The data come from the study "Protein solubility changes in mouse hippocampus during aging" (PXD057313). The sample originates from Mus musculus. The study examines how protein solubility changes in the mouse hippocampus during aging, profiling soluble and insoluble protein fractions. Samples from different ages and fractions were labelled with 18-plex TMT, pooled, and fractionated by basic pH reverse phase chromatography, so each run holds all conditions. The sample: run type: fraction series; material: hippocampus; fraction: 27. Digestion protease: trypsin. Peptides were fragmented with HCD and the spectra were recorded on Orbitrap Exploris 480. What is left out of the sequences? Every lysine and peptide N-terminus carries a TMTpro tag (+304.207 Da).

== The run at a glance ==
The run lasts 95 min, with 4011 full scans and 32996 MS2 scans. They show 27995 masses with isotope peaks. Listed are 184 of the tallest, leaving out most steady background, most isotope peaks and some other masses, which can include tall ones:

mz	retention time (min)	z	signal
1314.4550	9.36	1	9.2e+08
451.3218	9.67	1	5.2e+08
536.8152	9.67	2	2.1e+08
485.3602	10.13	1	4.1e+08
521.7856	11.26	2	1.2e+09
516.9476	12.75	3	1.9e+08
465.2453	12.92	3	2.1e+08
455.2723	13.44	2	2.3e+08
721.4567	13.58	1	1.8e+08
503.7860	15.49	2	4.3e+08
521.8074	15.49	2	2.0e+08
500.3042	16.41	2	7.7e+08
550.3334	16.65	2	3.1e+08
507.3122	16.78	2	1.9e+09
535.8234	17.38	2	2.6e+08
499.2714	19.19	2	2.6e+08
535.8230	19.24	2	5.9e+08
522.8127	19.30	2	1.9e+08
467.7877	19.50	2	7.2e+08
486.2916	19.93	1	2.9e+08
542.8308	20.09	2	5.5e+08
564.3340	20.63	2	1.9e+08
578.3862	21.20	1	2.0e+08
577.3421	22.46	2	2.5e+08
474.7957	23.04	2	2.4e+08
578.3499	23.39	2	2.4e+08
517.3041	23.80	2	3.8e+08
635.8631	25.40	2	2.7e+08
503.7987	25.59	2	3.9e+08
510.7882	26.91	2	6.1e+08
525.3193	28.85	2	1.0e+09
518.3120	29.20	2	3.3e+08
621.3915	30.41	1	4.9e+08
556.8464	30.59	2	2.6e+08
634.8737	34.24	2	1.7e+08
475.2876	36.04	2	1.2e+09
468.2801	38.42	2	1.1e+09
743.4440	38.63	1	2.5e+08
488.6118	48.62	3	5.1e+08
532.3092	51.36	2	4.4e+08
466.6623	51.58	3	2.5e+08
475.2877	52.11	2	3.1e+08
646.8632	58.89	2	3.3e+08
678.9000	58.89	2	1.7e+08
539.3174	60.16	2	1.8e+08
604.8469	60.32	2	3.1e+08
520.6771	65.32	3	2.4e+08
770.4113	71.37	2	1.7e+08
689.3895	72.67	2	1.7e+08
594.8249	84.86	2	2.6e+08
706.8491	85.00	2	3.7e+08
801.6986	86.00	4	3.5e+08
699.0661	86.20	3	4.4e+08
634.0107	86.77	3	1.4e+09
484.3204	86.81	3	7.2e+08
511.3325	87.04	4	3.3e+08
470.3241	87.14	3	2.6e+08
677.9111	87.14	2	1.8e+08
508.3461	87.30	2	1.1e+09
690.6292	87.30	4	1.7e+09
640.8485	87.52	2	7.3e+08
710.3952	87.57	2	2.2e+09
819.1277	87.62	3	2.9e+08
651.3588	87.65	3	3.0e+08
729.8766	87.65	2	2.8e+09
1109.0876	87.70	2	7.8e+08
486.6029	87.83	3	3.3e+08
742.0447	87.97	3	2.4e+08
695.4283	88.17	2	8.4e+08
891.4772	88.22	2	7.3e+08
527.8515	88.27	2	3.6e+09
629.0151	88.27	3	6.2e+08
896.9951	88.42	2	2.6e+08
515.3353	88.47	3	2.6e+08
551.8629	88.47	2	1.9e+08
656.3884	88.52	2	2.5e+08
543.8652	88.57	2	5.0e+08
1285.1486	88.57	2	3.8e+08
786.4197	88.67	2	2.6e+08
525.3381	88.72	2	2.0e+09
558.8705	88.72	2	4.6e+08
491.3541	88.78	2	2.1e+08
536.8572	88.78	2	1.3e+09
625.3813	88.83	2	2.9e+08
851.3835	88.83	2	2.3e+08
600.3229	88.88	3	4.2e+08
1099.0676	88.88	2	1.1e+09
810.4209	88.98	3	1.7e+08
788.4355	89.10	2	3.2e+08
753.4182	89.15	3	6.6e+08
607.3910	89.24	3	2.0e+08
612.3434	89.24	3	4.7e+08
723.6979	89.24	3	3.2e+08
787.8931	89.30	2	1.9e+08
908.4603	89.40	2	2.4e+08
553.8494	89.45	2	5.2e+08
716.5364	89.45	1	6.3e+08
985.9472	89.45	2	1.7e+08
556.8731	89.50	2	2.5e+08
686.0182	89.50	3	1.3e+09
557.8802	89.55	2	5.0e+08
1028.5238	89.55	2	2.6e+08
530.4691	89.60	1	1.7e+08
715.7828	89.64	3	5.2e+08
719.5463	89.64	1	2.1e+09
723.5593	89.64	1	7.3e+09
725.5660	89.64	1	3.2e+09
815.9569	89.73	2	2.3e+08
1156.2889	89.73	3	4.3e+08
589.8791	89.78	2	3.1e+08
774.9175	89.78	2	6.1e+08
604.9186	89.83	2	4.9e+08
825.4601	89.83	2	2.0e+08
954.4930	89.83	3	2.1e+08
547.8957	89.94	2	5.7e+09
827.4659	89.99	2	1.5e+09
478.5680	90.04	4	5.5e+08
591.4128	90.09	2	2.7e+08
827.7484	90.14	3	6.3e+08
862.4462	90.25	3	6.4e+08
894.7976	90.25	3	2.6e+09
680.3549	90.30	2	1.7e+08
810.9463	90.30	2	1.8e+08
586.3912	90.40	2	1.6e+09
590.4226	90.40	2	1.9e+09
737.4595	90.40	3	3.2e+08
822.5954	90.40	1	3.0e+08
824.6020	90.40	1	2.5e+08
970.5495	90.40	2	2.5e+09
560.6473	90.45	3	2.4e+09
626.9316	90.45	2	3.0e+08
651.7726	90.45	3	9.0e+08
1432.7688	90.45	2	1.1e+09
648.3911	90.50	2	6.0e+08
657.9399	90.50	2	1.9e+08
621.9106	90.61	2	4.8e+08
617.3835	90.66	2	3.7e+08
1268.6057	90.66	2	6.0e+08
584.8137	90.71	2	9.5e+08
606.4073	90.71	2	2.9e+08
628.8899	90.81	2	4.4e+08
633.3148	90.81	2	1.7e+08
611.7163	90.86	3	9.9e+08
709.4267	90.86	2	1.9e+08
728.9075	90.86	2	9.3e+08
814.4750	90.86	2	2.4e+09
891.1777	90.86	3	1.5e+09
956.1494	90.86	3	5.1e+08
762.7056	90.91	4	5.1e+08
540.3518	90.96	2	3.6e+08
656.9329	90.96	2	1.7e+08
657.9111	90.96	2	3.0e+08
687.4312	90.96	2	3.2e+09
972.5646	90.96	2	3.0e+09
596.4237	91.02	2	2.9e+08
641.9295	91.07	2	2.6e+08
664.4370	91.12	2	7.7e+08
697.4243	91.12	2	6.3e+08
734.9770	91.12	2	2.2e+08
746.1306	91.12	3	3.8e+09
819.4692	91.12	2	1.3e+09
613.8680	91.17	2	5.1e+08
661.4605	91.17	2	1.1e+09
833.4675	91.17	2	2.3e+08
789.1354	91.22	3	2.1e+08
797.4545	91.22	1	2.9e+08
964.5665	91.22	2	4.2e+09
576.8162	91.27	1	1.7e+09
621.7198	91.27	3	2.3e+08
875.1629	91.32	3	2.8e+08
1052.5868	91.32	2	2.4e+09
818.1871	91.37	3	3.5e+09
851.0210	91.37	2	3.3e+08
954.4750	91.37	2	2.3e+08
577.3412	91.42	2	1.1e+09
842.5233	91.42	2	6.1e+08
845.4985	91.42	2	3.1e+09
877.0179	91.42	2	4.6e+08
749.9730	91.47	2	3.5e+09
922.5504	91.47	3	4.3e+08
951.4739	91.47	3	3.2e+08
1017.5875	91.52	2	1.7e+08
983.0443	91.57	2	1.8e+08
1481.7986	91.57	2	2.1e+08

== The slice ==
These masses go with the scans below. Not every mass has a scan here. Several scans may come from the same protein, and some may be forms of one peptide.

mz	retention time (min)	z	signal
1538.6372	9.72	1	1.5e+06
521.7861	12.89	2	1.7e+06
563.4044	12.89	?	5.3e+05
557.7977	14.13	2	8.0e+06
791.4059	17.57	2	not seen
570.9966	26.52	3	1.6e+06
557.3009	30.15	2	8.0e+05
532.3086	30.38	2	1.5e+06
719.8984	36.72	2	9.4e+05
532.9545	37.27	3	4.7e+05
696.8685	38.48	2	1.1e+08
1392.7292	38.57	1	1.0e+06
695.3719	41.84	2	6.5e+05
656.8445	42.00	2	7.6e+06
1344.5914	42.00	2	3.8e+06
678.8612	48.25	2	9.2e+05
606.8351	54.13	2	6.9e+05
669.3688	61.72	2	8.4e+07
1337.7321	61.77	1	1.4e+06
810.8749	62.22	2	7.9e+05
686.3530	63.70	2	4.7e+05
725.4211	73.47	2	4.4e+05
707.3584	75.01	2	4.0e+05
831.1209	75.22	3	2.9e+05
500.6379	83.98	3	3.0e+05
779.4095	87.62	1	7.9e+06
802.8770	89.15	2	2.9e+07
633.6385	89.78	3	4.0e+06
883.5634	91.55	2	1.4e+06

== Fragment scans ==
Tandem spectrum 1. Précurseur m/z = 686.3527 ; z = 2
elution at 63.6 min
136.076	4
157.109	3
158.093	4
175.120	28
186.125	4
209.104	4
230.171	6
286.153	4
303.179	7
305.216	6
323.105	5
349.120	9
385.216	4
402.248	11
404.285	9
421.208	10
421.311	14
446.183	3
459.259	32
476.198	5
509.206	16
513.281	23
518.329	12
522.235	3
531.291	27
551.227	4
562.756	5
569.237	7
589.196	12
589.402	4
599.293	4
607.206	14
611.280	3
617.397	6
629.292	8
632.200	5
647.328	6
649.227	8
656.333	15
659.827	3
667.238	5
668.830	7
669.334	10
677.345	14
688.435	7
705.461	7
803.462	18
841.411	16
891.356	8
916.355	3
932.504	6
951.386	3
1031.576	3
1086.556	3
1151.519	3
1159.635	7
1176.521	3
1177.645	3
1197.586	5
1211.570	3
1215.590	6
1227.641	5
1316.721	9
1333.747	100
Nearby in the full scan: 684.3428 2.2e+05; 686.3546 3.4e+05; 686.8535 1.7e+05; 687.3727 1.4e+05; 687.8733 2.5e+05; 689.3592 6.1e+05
Annotation:
175.120	y1 +R
402.248	y3 +QV
531.291	y4 +E
599.293	b2 +M(+15.99)M(+15.99)
841.411	b4 +LE
1197.586	b7 +EQV
157.109	y1-H2O
158.093	y1-NH3
513.281	y4-H2O
677.345	parent-H2O++
305.216	intact tag
Best match: M(+15.99)M(+15.99)LEEQVR
Probability correct: 30%
From: Activator protein 4 (Tfap4, Q9JIZ5), if the peptide is right

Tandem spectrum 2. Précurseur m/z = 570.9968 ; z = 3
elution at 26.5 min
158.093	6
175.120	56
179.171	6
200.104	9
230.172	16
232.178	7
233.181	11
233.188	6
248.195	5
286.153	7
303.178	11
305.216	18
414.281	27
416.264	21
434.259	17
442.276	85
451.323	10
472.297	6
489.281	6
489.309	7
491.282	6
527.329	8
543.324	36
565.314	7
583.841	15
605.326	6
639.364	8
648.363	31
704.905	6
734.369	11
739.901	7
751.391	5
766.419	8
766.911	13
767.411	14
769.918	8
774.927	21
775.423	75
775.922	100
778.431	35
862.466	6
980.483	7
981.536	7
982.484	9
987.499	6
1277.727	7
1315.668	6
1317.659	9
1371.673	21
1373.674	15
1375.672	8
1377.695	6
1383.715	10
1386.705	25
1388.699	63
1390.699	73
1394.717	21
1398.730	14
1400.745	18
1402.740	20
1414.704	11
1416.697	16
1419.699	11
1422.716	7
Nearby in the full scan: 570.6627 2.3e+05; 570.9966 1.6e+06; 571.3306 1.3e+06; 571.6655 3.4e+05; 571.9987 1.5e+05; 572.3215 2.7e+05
Annotation:
175.120	y1 +R
303.178	y2 +Q
416.264	y3 +I
489.309	y5++ +KE
1277.727	y8 +GNE
639.364	y8++
434.259	b1 +E
491.282	b2 +G
605.326	b3 +N
734.369	b4 +E
583.841	b5++ +K
648.363	b6++ +E
704.905	b7++ +I
158.093	y1-NH3
286.153	y2-NH3
305.216	intact tag
Best match: EGNEKEIQR
Probability correct: 99%
From: Phosphatidylinositol 3-kinase regulatory subunit alpha (Pik3r1, P26450)

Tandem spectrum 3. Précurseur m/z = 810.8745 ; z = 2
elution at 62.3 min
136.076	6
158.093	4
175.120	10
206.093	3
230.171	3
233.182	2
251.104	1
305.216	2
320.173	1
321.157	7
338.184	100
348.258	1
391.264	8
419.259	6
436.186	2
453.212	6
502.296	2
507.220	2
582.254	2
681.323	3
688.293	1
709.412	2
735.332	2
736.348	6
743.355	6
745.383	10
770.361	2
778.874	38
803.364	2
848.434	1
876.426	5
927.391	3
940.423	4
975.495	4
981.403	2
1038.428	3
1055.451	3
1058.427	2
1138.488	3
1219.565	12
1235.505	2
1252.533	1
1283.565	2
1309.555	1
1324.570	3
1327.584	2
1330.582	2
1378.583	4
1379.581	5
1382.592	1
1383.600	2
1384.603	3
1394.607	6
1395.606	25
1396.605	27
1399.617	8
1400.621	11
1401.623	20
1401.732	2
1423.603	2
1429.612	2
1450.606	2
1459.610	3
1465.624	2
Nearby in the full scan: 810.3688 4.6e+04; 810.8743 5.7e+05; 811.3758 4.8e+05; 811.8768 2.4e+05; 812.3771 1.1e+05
Annotation:
175.120	y1 +R
338.184	y2 +Y
453.212	y3 +D
582.254	y4 +E
681.323	y5 +V
927.391	y7 +DM
1055.451	y8 +Q
419.259	b1 +N
940.423	b5
1283.565	b8 +VED
158.093	y1-NH3
320.173	y2-H2O
321.157	y2-NH3
436.186	y3-NH3
1038.428	y8-NH3
1138.488	y9-CH4SO
502.296	b2-CH4SO
745.383	b4-CH4SO
876.426	b5-CH4SO
975.495	b6-CH4SO
1219.565	b8-CH4SO
1429.612	b9-NH3
391.264	a1
778.874	parent-CH4SO++
136.076	imm(Y)
305.216	intact tag
Best match: NM(+15.99)QDMVEDYR
Probability correct: 99%
From: Keratin, type II cytoskeletal 1 (KRT1, P04264, Homo sapiens) (or a close relative), a common contaminant

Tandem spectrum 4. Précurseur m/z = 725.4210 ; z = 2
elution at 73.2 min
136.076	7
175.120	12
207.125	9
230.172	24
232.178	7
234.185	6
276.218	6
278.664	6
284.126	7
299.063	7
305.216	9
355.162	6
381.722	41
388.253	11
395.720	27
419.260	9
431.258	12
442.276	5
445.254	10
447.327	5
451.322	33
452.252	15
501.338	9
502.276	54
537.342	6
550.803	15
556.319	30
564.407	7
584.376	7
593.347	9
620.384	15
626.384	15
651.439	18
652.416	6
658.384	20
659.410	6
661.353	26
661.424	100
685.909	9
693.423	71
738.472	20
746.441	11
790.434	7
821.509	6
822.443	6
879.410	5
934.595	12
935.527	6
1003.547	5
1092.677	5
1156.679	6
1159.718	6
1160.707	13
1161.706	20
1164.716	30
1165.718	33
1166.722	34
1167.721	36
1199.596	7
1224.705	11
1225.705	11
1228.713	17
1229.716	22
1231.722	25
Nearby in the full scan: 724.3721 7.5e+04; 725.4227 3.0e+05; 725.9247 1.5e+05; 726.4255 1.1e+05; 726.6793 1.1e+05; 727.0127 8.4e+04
Annotation:
451.322	y1 +K
564.407	y2 +I
651.439	y3 +S
738.472	y4 +S
452.252	b1 +M(+15.99)
821.509	y5-CH4SO
934.595	y6-CH4SO
501.338	b2-CH4SO
822.443	b5-CH4SO
935.527	b6-CH4SO
537.342	a2
693.423	parent-CH4SO++
305.216	intact tag
Best match: M(+15.99)LM(+15.99)SSIK
Probability correct: 90%
From: Inositol monophosphatase 1 (Impa1, O55023)

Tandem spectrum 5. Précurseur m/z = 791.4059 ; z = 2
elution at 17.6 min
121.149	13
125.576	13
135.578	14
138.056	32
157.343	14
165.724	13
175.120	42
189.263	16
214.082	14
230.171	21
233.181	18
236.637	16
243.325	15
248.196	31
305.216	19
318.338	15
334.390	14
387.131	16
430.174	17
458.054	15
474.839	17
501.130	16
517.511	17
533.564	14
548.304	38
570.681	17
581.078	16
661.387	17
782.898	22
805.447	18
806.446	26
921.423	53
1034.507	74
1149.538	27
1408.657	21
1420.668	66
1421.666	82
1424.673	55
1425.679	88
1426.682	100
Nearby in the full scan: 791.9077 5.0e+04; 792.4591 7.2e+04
Annotation:
175.120	y1 +R
921.423	y8
1034.507	y9 +I
1149.538	y10 +D
548.304	b2 +QD
661.387	b3 +I
805.447	b5 +GS
782.898	parent-NH3++
305.216	intact tag
Best match: QDIGSHQSYSR
Probability correct: 99%
From: Hematopoietic progenitor cell antigen CD34 (Cd34, Q64314)

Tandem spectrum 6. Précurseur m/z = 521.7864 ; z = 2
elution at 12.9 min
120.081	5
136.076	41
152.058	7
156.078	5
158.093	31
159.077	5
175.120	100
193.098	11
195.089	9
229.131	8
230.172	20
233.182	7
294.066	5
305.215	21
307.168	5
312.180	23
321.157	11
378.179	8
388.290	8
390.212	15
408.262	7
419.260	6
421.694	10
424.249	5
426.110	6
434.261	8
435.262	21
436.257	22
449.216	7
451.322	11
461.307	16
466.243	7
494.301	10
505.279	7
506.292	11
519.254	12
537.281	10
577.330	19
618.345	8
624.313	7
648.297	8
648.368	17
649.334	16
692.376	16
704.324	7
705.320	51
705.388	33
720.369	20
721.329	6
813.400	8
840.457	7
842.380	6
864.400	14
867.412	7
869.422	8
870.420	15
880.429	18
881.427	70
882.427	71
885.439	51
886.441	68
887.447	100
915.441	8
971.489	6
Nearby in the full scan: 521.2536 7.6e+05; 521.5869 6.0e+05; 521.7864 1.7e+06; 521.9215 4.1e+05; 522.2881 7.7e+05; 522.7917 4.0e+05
Annotation:
175.120	y1 +R
466.243	y4 +AGY
537.281	y5 +A
624.313	y6 +S
419.260	b1 +N
506.292	b2 +S
577.330	b3 +A
648.368	b4 +A
705.388	b5 +G
158.093	y1-NH3
321.157	y2-NH3
378.179	y3-NH3
449.216	y4-NH3
136.076	imm(Y)
305.215	intact tag
Best match: NSAAGYR
Probability correct: 99%
From: Leucyl-cystinyl aminopeptidase (Lnpep, Q8C129)

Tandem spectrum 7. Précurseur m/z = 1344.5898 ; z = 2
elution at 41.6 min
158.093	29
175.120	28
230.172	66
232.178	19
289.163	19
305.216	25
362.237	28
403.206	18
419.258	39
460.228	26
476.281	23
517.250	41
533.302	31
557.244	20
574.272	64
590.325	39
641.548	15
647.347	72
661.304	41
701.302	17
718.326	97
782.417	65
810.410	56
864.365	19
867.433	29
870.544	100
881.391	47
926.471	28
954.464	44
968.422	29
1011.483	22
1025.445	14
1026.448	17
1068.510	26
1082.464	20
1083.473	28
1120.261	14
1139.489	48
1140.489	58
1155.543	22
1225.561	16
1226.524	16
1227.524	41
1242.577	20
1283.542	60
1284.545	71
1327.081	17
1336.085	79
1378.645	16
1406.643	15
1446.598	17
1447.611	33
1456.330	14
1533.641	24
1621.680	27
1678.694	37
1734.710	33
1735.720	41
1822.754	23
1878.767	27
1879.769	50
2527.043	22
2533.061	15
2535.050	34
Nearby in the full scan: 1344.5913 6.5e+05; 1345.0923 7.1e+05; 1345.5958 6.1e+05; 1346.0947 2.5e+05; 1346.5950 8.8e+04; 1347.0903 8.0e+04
Annotation:
175.120	y1 +R
289.163	y3 +GG
403.206	y5 +GG
460.228	y6 +G
517.250	y7 +G
574.272	y8 +G
661.304	y9 +S
718.326	y10 +G
881.391	y11 +Y
968.422	y12 +S
1025.445	y13 +G
1082.464	y14 +G
1139.489	y15 +G
1226.524	y16 +S
1283.542	y17 +G
1446.598	y18 +Y
1533.641	y19 +S
1734.710	y22 +GGS
1878.767	y24 +GS
362.237	b1 +G
419.258	b2 +G
476.281	b3 +G
533.302	b4 +G
590.325	b5 +G
647.347	b6 +G
810.410	b7 +Y
867.433	b8 +G
954.464	b9 +S
1011.483	b10 +G
1068.510	b11 +G
1155.543	b12 +S
1242.577	b13 +S
158.093	y1-NH3
557.244	y8-NH3
701.302	y10-NH3
864.365	y11-NH3
782.417	a7
926.471	a9
1336.085	parent-NH3++
305.216	intact tag
1026.448	y13 isotope
1140.489	y15 isotope
1284.545	y17 isotope
1735.720	y22 isotope
1879.769	y24 isotope
Best match: GGGGGGYGSGGSSYGSGGGSYGSGGGGGGGR
Probability correct: 99%
From: Keratin, type II cytoskeletal 1 (KRT1, P04264, Homo sapiens) (or a close relative), a common contaminant

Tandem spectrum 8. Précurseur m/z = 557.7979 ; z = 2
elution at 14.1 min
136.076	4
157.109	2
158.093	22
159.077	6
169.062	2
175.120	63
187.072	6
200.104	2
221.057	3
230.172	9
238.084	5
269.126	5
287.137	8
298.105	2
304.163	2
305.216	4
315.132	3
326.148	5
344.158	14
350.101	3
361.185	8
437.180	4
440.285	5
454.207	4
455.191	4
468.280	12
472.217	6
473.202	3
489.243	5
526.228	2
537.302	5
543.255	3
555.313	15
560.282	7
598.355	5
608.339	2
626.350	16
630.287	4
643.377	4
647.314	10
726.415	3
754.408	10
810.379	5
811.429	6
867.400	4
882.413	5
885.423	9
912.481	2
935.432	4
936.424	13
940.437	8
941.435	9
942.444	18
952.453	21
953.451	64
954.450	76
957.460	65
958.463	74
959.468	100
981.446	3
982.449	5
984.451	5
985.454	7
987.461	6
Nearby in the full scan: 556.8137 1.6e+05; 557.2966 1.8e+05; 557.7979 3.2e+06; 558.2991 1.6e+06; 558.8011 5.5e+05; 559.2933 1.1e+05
Annotation:
175.120	y1 +R
304.163	y2 +E
361.185	y3 +G
489.243	y4 +Q
560.282	y5 +A
647.314	y6 +S
468.280	b1 +Y
555.313	b2 +S
626.350	b3 +A
754.408	b4 +Q
811.429	b5 +G
157.109	y1-H2O
158.093	y1-NH3
287.137	y2-NH3
344.158	y3-NH3
472.217	y4-NH3
543.255	y5-NH3
630.287	y6-NH3
537.302	b2-H2O
608.339	b3-H2O
440.285	a1
598.355	a3
726.415	a4
315.132	int. QGE
136.076	imm(Y)
305.216	intact tag
Best match: YSAQGER
Probability correct: 99%
From: Eukaryotic translation elongation factor 1 epsilon-1 (Eef1e1, Q9D1M4)

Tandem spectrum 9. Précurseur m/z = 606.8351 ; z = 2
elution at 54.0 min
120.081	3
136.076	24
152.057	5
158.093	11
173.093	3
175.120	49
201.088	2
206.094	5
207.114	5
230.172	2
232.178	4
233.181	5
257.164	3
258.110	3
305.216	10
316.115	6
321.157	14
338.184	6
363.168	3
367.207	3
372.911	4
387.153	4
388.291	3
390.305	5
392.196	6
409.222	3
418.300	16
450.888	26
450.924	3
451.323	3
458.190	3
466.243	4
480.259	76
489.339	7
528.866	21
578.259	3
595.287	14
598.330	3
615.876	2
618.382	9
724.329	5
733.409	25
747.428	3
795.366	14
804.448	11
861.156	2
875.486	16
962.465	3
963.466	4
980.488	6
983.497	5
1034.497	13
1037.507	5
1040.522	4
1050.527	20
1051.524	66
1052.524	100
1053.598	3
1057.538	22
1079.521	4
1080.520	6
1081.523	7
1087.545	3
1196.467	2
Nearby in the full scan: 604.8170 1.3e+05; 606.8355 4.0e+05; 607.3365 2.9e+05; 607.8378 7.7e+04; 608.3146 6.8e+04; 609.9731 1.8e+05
Annotation:
175.120	y1 +R
338.184	y2 +Y
409.222	y3 +A
480.259	y4 +A
595.287	y5 +D
724.329	y6 +E
795.366	y7 +A
418.300	b1 +I
489.339	b2 +A
618.382	b3 +E
733.409	b4 +D
804.448	b5 +A
875.486	b6 +A
158.093	y1-NH3
321.157	y2-NH3
392.196	y3-NH3
578.259	y5-NH3
390.305	a1
173.093	int. AE-CO
201.088	int. AE
258.110	int. DAA
316.115	int. AED
387.153	int. AEDA
136.076	imm(Y)
305.216	intact tag
Best match: IAEDAAYR
Probability correct: 99%
From: Myelin transcription factor 1-like protein (Myt1l, P97500)

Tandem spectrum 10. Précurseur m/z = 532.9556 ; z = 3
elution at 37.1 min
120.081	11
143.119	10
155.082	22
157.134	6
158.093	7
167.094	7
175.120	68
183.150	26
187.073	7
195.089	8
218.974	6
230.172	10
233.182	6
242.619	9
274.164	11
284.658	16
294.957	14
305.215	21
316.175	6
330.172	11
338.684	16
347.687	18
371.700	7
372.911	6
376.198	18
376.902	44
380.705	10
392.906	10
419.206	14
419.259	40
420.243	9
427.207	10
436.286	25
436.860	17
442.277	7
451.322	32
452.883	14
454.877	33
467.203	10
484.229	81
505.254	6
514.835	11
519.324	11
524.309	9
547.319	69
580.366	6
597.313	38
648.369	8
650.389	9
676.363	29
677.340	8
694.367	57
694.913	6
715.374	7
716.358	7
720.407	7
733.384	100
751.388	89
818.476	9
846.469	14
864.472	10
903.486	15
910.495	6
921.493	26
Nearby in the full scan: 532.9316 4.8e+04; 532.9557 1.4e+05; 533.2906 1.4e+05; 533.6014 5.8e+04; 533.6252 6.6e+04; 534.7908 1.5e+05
Annotation:
175.120	y1 +R
427.207	y3 +HD
484.229	y4 +G
242.619	y4++
597.313	y5 +I
694.367	y6 +P
347.687	y6++
751.388	y7 +G
376.198	y7++
864.472	y8 +L
921.493	y9 +G
419.259	b1 +N
547.319	b2 +Q
676.363	b3 +E
733.384	b4 +G
846.469	b5 +L
903.486	b6 +G
158.093	y1-NH3
467.203	y4-NH3
677.340	y6-NH3
338.684	y6-H2O++
715.374	b4-H2O
716.358	b4-NH3
519.324	a2
648.369	a3
818.476	a5
155.082	int. GP
167.094	int. GH-CO
187.073	int. EG
195.089	int. GH
305.215	intact tag
Best match: NQEGLGPIGHDR
Probability correct: 99%
From: Isoform 2 of Dedicator of cytokinesis protein 9 (Dock9, Q8BIK4-2) (or a close relative)

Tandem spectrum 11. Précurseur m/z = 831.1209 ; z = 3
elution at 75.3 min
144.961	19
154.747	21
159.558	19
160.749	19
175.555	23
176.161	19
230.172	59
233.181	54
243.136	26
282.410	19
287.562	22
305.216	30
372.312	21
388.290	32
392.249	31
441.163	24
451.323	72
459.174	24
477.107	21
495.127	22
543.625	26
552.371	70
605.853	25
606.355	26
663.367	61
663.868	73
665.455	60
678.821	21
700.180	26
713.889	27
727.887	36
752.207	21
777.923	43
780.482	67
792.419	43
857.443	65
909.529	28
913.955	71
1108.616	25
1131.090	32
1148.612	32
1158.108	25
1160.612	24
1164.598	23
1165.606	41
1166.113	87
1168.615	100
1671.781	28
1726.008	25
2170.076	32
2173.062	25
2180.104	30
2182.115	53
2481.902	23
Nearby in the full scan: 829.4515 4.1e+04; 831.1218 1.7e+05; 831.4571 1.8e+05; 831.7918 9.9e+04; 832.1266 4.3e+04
Annotation:
451.323	y1 +K
552.371	y2 +T
665.455	y3 +L
780.482	y4 +D
909.529	y5 +E
392.249	b1 +S
605.853	b5++
663.367	b6++ +D
727.887	b7++ +E
913.955	b10++ +QED
1148.612	y7-H2O
305.216	intact tag
606.355	b5++ isotope
663.868	b6++ isotope
Best match: SQKEEDEQEDLTK
Probability correct: 99%
From: SWI/SNF complex subunit SMARCC1 (Smarcc1, P97496)

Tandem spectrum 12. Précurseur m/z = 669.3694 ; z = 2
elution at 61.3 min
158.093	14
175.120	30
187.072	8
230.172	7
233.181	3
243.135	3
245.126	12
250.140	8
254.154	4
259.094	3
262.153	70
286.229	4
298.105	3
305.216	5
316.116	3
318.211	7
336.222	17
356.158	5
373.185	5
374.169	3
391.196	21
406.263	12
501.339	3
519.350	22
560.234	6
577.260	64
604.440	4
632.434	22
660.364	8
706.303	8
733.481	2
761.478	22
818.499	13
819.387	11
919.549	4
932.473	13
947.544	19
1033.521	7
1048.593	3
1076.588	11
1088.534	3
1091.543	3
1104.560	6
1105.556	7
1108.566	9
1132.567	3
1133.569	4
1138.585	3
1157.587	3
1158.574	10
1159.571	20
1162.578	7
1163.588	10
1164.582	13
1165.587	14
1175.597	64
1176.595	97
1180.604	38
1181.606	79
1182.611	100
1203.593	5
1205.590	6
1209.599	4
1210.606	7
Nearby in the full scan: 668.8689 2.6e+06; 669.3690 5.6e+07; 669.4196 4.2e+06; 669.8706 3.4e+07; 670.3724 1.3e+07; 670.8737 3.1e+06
Annotation:
175.120	y1 +R
262.153	y2 +S
391.196	y3 +E
577.260	y5 +GE
706.303	y6 +E
819.387	y7 +L
932.473	y8 +L
406.263	b1 +T
519.350	b2 +L
632.434	b3 +L
761.478	b4 +E
818.499	b5 +G
947.544	b6 +E
1076.588	b7 +E
158.093	y1-NH3
245.126	y2-NH3
373.185	y3-H2O
374.169	y3-NH3
560.234	y5-NH3
501.339	b2-H2O
604.440	a3
733.481	a4
919.549	a6
1048.593	a7
660.364	parent-H2O++
298.105	int. EGE-H2O
316.116	int. EGE
305.216	intact tag
Best match: TLLEGEESR
Probability correct: 99%
From: Keratin, type II cytoskeletal 1 (KRT1, P04264, Homo sapiens) (or a close relative), a common contaminant

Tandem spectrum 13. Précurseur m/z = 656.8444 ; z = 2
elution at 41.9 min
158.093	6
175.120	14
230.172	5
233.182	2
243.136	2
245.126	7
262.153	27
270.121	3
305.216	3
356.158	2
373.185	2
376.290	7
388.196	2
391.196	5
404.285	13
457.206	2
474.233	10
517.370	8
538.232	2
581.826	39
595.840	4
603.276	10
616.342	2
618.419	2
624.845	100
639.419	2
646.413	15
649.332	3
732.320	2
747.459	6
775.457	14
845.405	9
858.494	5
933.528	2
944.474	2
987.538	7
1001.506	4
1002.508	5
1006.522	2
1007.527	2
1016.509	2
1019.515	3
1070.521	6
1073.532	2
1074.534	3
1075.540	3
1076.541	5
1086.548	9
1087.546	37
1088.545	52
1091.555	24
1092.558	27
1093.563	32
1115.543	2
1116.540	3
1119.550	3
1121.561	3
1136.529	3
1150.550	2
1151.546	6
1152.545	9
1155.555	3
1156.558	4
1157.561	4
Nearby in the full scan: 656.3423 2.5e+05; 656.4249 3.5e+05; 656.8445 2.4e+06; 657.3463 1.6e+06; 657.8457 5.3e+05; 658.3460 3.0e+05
Annotation:
175.120	y1 +R
262.153	y2 +S
391.196	y3 +E
538.232	y4 +M(+15.99)
404.285	b1 +V
517.370	b2 +L
646.413	b3 +E
775.457	b4 +E
158.093	y1-NH3
245.126	y2-NH3
373.185	y3-H2O
474.233	y4-CH4SO
603.276	y5-CH4SO
732.320	y6-CH4SO
845.405	y7-CH4SO
858.494	b5-CH4SO
987.538	b6-CH4SO
376.290	a1
618.419	a3
747.459	a4
624.845	parent-CH4SO++
305.216	intact tag
Best match: VLEEM(+15.99)ESR
Probability correct: 99%
From: Protein lin-7 homolog C (Lin7c, O88952)

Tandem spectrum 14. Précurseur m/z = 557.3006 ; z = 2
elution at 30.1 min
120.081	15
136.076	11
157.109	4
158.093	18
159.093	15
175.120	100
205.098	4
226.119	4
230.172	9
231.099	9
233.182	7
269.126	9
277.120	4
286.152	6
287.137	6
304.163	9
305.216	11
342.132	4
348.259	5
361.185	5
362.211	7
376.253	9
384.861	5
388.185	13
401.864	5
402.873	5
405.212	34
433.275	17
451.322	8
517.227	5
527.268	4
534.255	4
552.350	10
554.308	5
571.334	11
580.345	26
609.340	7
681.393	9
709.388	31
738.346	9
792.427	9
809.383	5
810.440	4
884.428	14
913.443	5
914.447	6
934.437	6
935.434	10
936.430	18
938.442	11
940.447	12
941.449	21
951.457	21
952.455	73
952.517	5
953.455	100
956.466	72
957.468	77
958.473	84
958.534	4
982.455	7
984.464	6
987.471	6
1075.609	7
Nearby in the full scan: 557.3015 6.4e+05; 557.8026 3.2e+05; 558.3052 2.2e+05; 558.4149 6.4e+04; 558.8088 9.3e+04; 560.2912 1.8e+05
Annotation:
175.120	y1 +R
304.163	y2 +E
405.212	y3 +T
534.255	y4 +E
738.346	y6 +GF
376.253	b1 +A
433.275	b2 +G
580.345	b3 +F
709.388	b4 +E
810.440	b5 +T
157.109	y1-H2O
158.093	y1-NH3
286.152	y2-H2O
287.137	y2-NH3
388.185	y3-NH3
517.227	y4-NH3
792.427	b5-H2O
348.259	a1
552.350	a3
681.393	a4
120.081	imm(F)
305.216	intact tag
Best match: AGFETER
Probability correct: 99%
From: High affinity 3',5'-cyclic-AMP phosphodiesterase 7A (Pde7a, P70453)

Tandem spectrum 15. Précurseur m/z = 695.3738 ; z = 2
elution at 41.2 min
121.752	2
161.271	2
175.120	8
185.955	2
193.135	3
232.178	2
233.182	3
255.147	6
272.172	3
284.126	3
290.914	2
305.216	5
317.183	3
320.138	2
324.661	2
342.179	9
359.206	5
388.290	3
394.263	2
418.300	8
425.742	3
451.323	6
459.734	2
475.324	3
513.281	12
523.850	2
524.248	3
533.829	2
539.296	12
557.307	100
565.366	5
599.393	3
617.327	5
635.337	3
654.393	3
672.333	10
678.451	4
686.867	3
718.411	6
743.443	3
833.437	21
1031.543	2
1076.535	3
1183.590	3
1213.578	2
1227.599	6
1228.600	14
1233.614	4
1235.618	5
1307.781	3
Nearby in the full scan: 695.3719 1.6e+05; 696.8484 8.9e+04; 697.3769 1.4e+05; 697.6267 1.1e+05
Annotation:
175.120	y1 +R
359.206	y3 +PS
557.307	y5 +PT
672.333	y6 +D
418.300	b1 +L
475.324	b2 +G
718.411	b4 +QD
833.437	b5 +D
1031.543	b7 +PT
342.179	y3-NH3
539.296	y5-H2O
686.867	parent-NH3++
305.216	intact tag
Best match: LGQDDPTPSR
Probability correct: 98%
From: Ribonuclease 3 (Drosha, Q5HZJ0)

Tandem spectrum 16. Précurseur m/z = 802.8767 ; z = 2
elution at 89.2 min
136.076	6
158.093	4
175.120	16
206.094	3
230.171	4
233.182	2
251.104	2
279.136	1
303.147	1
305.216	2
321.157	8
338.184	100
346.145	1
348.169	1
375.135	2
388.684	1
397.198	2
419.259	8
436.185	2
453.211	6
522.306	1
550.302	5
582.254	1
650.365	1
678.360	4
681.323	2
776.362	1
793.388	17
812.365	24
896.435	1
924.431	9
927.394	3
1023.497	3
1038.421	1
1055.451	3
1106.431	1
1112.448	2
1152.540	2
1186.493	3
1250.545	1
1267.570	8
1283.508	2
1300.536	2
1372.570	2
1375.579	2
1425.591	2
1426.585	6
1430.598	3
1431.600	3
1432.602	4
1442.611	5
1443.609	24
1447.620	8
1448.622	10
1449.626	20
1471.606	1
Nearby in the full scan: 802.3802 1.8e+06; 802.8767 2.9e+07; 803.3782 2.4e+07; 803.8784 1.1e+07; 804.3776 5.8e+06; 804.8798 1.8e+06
Compared with scan 3, this peptide measures about 16.00 Da lighter. The peaks in common include scan 3's b1, y1, y2, y3, y4, y5, y7 and y8. Moved by the same mass: scan 3's b5 to 924.431, b8 to 1267.570.
Annotation:
175.120	y1 +R
338.184	y2 +Y
453.211	y3 +D
582.254	y4 +E
681.323	y5 +V
812.365	y6 +M
927.394	y7 +D
1055.451	y8 +Q
1186.493	y9 +M
419.259	b1 +N
550.302	b2 +M
678.360	b3 +Q
793.388	b4 +D
924.431	b5 +M
1023.497	b6 +V
1152.540	b7 +E
1267.570	b8 +D
158.093	y1-NH3
321.157	y2-NH3
436.185	y3-NH3
1038.421	y8-NH3
776.362	b4-NH3
1250.545	b8-NH3
522.306	a2
650.365	a3
896.435	a5
346.145	int. DMV
375.135	int. MQD
136.076	imm(Y)
305.216	intact tag
Best match: NMQDMVEDYR
Probability correct: 99%
From: Keratin, type II cytoskeletal 1 (KRT1, P04264, Homo sapiens) (or a close relative), a common contaminant

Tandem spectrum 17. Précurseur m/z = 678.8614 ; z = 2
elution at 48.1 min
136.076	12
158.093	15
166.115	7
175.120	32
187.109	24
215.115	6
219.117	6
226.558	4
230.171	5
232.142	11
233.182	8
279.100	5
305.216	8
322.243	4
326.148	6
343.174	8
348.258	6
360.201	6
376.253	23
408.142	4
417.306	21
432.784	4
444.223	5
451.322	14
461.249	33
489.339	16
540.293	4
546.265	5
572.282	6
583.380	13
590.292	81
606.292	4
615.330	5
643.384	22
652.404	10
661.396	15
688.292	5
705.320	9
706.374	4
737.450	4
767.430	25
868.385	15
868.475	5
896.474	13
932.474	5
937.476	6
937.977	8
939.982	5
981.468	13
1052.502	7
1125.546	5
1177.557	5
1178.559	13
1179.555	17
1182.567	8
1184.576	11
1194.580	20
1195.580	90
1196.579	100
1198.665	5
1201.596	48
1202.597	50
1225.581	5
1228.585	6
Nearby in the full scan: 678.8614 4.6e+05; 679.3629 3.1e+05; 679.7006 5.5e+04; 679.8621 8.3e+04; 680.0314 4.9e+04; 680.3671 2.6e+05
Annotation:
175.120	y1 +R
232.142	y2 +G
360.201	y3 +Q
461.249	y4 +T
590.292	y5 +E
705.320	y6 +D
868.385	y7 +Y
981.468	y8 +I
376.253	b1 +A
489.339	b2 +I
652.404	b3 +Y
767.430	b4 +D
896.474	b5 +E
158.093	y1-NH3
215.115	y2-NH3
343.174	y3-NH3
444.223	y4-NH3
572.282	y5-H2O
688.292	y6-NH3
348.258	a1
868.475	a5
408.142	int. YDE
136.076	imm(Y)
305.216	intact tag
Best match: AIYDETQGR
Probability correct: 99%
From: Structural maintenance of chromosomes flexible hinge domain-containing protein 1 (Smchd1, Q6P5D8)

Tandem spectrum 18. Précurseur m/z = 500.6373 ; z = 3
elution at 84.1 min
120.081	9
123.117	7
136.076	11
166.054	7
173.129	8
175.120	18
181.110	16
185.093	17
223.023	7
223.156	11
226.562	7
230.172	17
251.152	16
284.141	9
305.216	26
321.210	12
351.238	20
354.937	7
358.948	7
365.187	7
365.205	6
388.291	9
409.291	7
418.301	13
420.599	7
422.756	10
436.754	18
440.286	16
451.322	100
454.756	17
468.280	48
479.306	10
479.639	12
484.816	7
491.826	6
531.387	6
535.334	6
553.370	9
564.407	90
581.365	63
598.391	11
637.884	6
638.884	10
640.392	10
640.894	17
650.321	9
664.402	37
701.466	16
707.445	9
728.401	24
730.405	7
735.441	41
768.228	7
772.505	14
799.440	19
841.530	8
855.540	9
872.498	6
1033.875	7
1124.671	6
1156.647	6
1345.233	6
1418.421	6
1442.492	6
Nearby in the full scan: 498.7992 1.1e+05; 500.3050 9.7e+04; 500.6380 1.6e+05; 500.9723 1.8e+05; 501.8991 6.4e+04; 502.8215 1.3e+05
Annotation:
451.322	y1 +K
564.407	y2 +L
701.466	y3 +H
351.238	y3++
772.505	y4 +A
468.280	b1 +Y
581.365	b2 +L
728.401	b3 +M(+15.99)
799.440	b4 +A
855.540	y5-CH4SO
664.402	b3-CH4SO
735.441	b4-CH4SO
872.498	b5-CH4SO
440.286	a1
553.370	a2
479.306	parent-CH4SO+++
223.156	int. HL-CO
251.152	int. HL
136.076	imm(Y)
305.216	intact tag
479.639	parent-CH4SO+++ isotope
Best match: YLM(+15.99)AHLK
Probability correct: 99%
From: N-chimaerin (Chn1, Q91V57)

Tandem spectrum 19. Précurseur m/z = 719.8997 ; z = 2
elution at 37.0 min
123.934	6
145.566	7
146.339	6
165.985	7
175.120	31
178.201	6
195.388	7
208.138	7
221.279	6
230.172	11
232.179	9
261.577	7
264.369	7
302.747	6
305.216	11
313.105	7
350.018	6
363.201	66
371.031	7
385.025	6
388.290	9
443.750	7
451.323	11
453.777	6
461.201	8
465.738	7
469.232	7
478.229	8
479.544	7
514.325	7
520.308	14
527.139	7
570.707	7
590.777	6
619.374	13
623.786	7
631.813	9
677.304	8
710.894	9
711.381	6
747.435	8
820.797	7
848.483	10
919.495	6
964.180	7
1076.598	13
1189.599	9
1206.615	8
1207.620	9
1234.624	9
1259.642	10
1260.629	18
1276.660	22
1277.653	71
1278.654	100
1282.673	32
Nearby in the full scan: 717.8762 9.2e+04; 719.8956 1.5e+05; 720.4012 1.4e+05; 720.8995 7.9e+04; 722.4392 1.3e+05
Annotation:
175.120	y1 +R
363.201	y3 +TS
478.229	y4 +D
919.495	y8
520.308	b2 +SQ
619.374	b3 +V
747.435	b4 +Q
848.483	b5 +T
1076.598	b7 +ID
461.201	y4-NH3
710.894	parent-H2O++
711.381	parent-NH3++
305.216	intact tag
Best match: SQVQTIDTSR
Probability correct: 99%
From: Rab effector MyRIP (Myrip, Q8K3I4)

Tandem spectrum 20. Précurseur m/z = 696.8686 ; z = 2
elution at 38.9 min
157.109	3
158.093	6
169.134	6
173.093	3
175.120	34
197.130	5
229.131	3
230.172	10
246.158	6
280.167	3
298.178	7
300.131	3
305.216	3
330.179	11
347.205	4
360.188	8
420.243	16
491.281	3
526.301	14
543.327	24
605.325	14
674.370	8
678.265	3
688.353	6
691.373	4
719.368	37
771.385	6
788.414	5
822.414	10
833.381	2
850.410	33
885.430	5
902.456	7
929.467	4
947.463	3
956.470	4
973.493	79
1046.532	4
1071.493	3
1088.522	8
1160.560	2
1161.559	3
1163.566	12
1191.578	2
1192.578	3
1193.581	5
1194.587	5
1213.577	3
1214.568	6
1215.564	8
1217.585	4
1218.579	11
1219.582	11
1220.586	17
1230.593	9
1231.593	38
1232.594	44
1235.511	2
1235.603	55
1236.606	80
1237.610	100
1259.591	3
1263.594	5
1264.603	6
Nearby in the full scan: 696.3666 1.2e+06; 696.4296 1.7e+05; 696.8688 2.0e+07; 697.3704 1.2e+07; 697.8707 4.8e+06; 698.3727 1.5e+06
Annotation:
175.120	y1 +R
246.158	y2 +A
347.205	y3 +T
543.327	y5 +PV
674.370	y6 +M
788.414	y7 +N
902.456	y8 +N
973.493	y9 +A
420.243	b1 +D
491.281	b2 +A
605.325	b3 +N
719.368	b4 +N
850.410	b5 +M
947.463	b6 +P
1046.532	b7 +V
157.109	y1-H2O
158.093	y1-NH3
229.131	y2-NH3
330.179	y3-NH3
526.301	y5-NH3
771.385	y7-NH3
885.430	y8-NH3
956.470	y9-NH3
833.381	b5-NH3
691.373	a4
822.414	a5
688.353	parent-NH3++
280.167	int. PVT-H2O
298.178	int. PVT
300.131	int. ANN
305.216	intact tag
Best match: DANNMPVTAR
Probability correct: 99%
From: Peroxiredoxin-6 (Prdx6, Q6A0D0)

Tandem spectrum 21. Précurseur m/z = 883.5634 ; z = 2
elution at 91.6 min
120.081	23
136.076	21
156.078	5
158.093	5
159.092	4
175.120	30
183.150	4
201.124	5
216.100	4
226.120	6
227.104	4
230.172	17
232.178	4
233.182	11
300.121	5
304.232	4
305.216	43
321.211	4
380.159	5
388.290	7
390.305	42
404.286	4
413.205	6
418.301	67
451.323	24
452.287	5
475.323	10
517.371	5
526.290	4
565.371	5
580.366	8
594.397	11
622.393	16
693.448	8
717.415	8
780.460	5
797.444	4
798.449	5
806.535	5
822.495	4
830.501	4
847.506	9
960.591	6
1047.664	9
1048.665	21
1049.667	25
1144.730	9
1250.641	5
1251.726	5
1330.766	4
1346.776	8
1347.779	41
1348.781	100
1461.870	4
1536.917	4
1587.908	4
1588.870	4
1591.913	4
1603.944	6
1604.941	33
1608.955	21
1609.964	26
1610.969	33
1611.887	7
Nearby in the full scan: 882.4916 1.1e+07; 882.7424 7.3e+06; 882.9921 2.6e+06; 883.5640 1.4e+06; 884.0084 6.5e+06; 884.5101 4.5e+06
Annotation:
451.323	y1 +K
580.366	y2 +E
693.448	y3 +L
806.535	y4 +L
1144.730	y7 +PQI
418.301	b1 +L
475.323	b2 +G
622.393	b3 +F
847.506	b5 +PQ
960.591	b6 +I
390.305	a1
594.397	a3
452.287	int. PQIL
565.371	int. PQILL
120.081	imm(F)
305.216	intact tag
Best match: LGFPQILLEK
Probability correct: 99%
From: Rho GTPase-activating protein 39 (Arhgap39, P59281)

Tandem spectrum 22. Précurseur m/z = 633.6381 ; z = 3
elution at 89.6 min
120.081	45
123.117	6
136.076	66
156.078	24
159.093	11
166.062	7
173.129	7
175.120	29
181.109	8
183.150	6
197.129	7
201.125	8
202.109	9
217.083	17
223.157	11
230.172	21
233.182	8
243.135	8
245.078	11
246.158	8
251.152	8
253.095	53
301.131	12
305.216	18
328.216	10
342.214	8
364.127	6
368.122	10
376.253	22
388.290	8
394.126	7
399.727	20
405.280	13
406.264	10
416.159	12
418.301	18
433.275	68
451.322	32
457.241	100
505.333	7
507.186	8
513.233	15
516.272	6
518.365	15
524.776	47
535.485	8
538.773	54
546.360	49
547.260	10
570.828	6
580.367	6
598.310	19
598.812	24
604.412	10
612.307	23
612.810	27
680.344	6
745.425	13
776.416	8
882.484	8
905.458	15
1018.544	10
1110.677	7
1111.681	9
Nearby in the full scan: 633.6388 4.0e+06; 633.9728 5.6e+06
Annotation:
513.233	y4
433.275	b1 +Q
546.360	b2 +L
342.214	b3++ +H
399.727	b4++ +D
457.241	b5++ +D
538.773	b6++ +Y
612.307	b7++ +F
243.135	y2-H2O
405.280	a1
518.365	a2
217.083	int. DE-CO
223.157	int. LH-CO
245.078	int. DE
251.152	int. LH
253.095	int. HD
301.131	int. YH
368.122	int. HDD
394.126	int. DDY
416.159	int. YHD
120.081	imm(F)
136.076	imm(Y)
305.216	intact tag
612.810	b7++ isotope
Best match: QLHDDYFYHDEL
Probability correct: 99%
From: Reticulocalbin-2 (Rcn2, Q8BP92)

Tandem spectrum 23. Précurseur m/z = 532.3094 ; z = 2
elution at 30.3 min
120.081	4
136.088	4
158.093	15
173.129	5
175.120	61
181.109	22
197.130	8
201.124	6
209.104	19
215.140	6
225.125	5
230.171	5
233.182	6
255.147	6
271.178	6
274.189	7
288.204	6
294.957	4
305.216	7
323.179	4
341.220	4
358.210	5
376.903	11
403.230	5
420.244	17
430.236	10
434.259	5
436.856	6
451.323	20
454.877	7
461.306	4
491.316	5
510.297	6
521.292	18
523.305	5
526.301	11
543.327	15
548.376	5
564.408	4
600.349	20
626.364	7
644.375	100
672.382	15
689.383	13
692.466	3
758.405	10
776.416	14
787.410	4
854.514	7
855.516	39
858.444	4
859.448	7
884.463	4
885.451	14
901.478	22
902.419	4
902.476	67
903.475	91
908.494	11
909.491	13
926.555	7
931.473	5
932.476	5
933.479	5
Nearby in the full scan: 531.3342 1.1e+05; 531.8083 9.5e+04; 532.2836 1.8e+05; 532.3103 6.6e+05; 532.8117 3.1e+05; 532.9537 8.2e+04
Annotation:
175.120	y1 +R
288.204	y2 +L
543.327	y5 +PAS
644.375	y6 +T
420.244	b1 +D
521.292	b2 +T
689.383	b4 +PA
776.416	b5 +S
158.093	y1-NH3
271.178	y2-NH3
358.210	y3-NH3
526.301	y5-NH3
626.364	y6-H2O
758.405	b5-H2O
523.305	parent-H2O++
305.216	intact tag
Best match: DTPASLR
Probability correct: 95%
From: Nucleolar protein 6 (Nol6, Q8R5K4)

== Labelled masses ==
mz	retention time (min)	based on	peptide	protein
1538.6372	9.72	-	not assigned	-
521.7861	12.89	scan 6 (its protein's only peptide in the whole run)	NSAAGYR	Lnpep (rests on one peptide)
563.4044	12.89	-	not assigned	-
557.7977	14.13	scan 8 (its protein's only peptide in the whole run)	YSAQGER	Eef1e1 (rests on one peptide)
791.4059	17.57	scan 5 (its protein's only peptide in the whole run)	QDIGSHQSYSR	Cd34 (rests on one peptide)
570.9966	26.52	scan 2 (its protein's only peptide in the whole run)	EGNEKEIQR	Pik3r1 (rests on one peptide)
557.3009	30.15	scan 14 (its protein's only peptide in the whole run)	AGFETER	Pde7a (rests on one peptide)
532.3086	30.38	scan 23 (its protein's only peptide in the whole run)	DTPASLR	Nol6 (rests on one peptide)
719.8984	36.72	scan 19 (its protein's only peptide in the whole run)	SQVQTIDTSR	Myrip (rests on one peptide)
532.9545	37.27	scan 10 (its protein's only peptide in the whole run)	NQEGLGPIGHDR	Dock9 (or a close relative) (rests on one peptide)
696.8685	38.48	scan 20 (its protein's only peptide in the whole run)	DANNMPVTAR	Prdx6 (rests on one peptide)
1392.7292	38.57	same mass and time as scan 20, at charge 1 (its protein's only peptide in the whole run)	DANNMPVTAR	Prdx6 (rests on one peptide)
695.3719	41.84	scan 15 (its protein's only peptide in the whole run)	LGQDDPTPSR	Drosha (rests on one peptide)
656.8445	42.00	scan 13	VLEEM(+15.99)ESR	Lin7c
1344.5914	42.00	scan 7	GGGGGGYGSGGSSYGSGGGSYGSGGGGGGGR	KRT1 of Homo sapiens (or a close relative), a contaminant
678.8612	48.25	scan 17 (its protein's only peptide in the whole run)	AIYDETQGR	Smchd1 (rests on one peptide)
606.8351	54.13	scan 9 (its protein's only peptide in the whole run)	IAEDAAYR	Myt1l (rests on one peptide)
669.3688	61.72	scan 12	TLLEGEESR	KRT1 of Homo sapiens (or a close relative), a contaminant
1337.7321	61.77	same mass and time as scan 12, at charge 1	TLLEGEESR	KRT1 of Homo sapiens (or a close relative), a contaminant
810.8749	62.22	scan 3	NM(+15.99)QDMVEDYR	KRT1 of Homo sapiens (or a close relative), a contaminant
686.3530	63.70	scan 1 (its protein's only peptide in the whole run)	M(+15.99)M(+15.99)LEEQVR (only a guess)	Tfap4, if the peptide is right (rests on one peptide)
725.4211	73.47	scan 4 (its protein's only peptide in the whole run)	M(+15.99)LM(+15.99)SSIK	Impa1 (rests on one peptide)
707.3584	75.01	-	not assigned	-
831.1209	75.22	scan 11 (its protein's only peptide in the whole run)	SQKEEDEQEDLTK	Smarcc1 (rests on one peptide)
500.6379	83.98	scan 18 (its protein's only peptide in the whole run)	YLM(+15.99)AHLK	Chn1 (rests on one peptide)
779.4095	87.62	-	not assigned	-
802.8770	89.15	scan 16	NMQDMVEDYR	KRT1 of Homo sapiens (or a close relative), a contaminant
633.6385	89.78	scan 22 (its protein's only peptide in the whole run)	QLHDDYFYHDEL	Rcn2 (rests on one peptide)
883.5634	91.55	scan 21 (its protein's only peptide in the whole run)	LGFPQILLEK	Arhgap39 (rests on one peptide)

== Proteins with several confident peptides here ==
- Scans 3, 7, 12 and 16: 3 peptides of Keratin, type II cytoskeletal 1 (KRT1, P04264, Homo sapiens), a common contaminant. These scans cover residues 258-267, 484-492 and 519-549 of its 644 residues.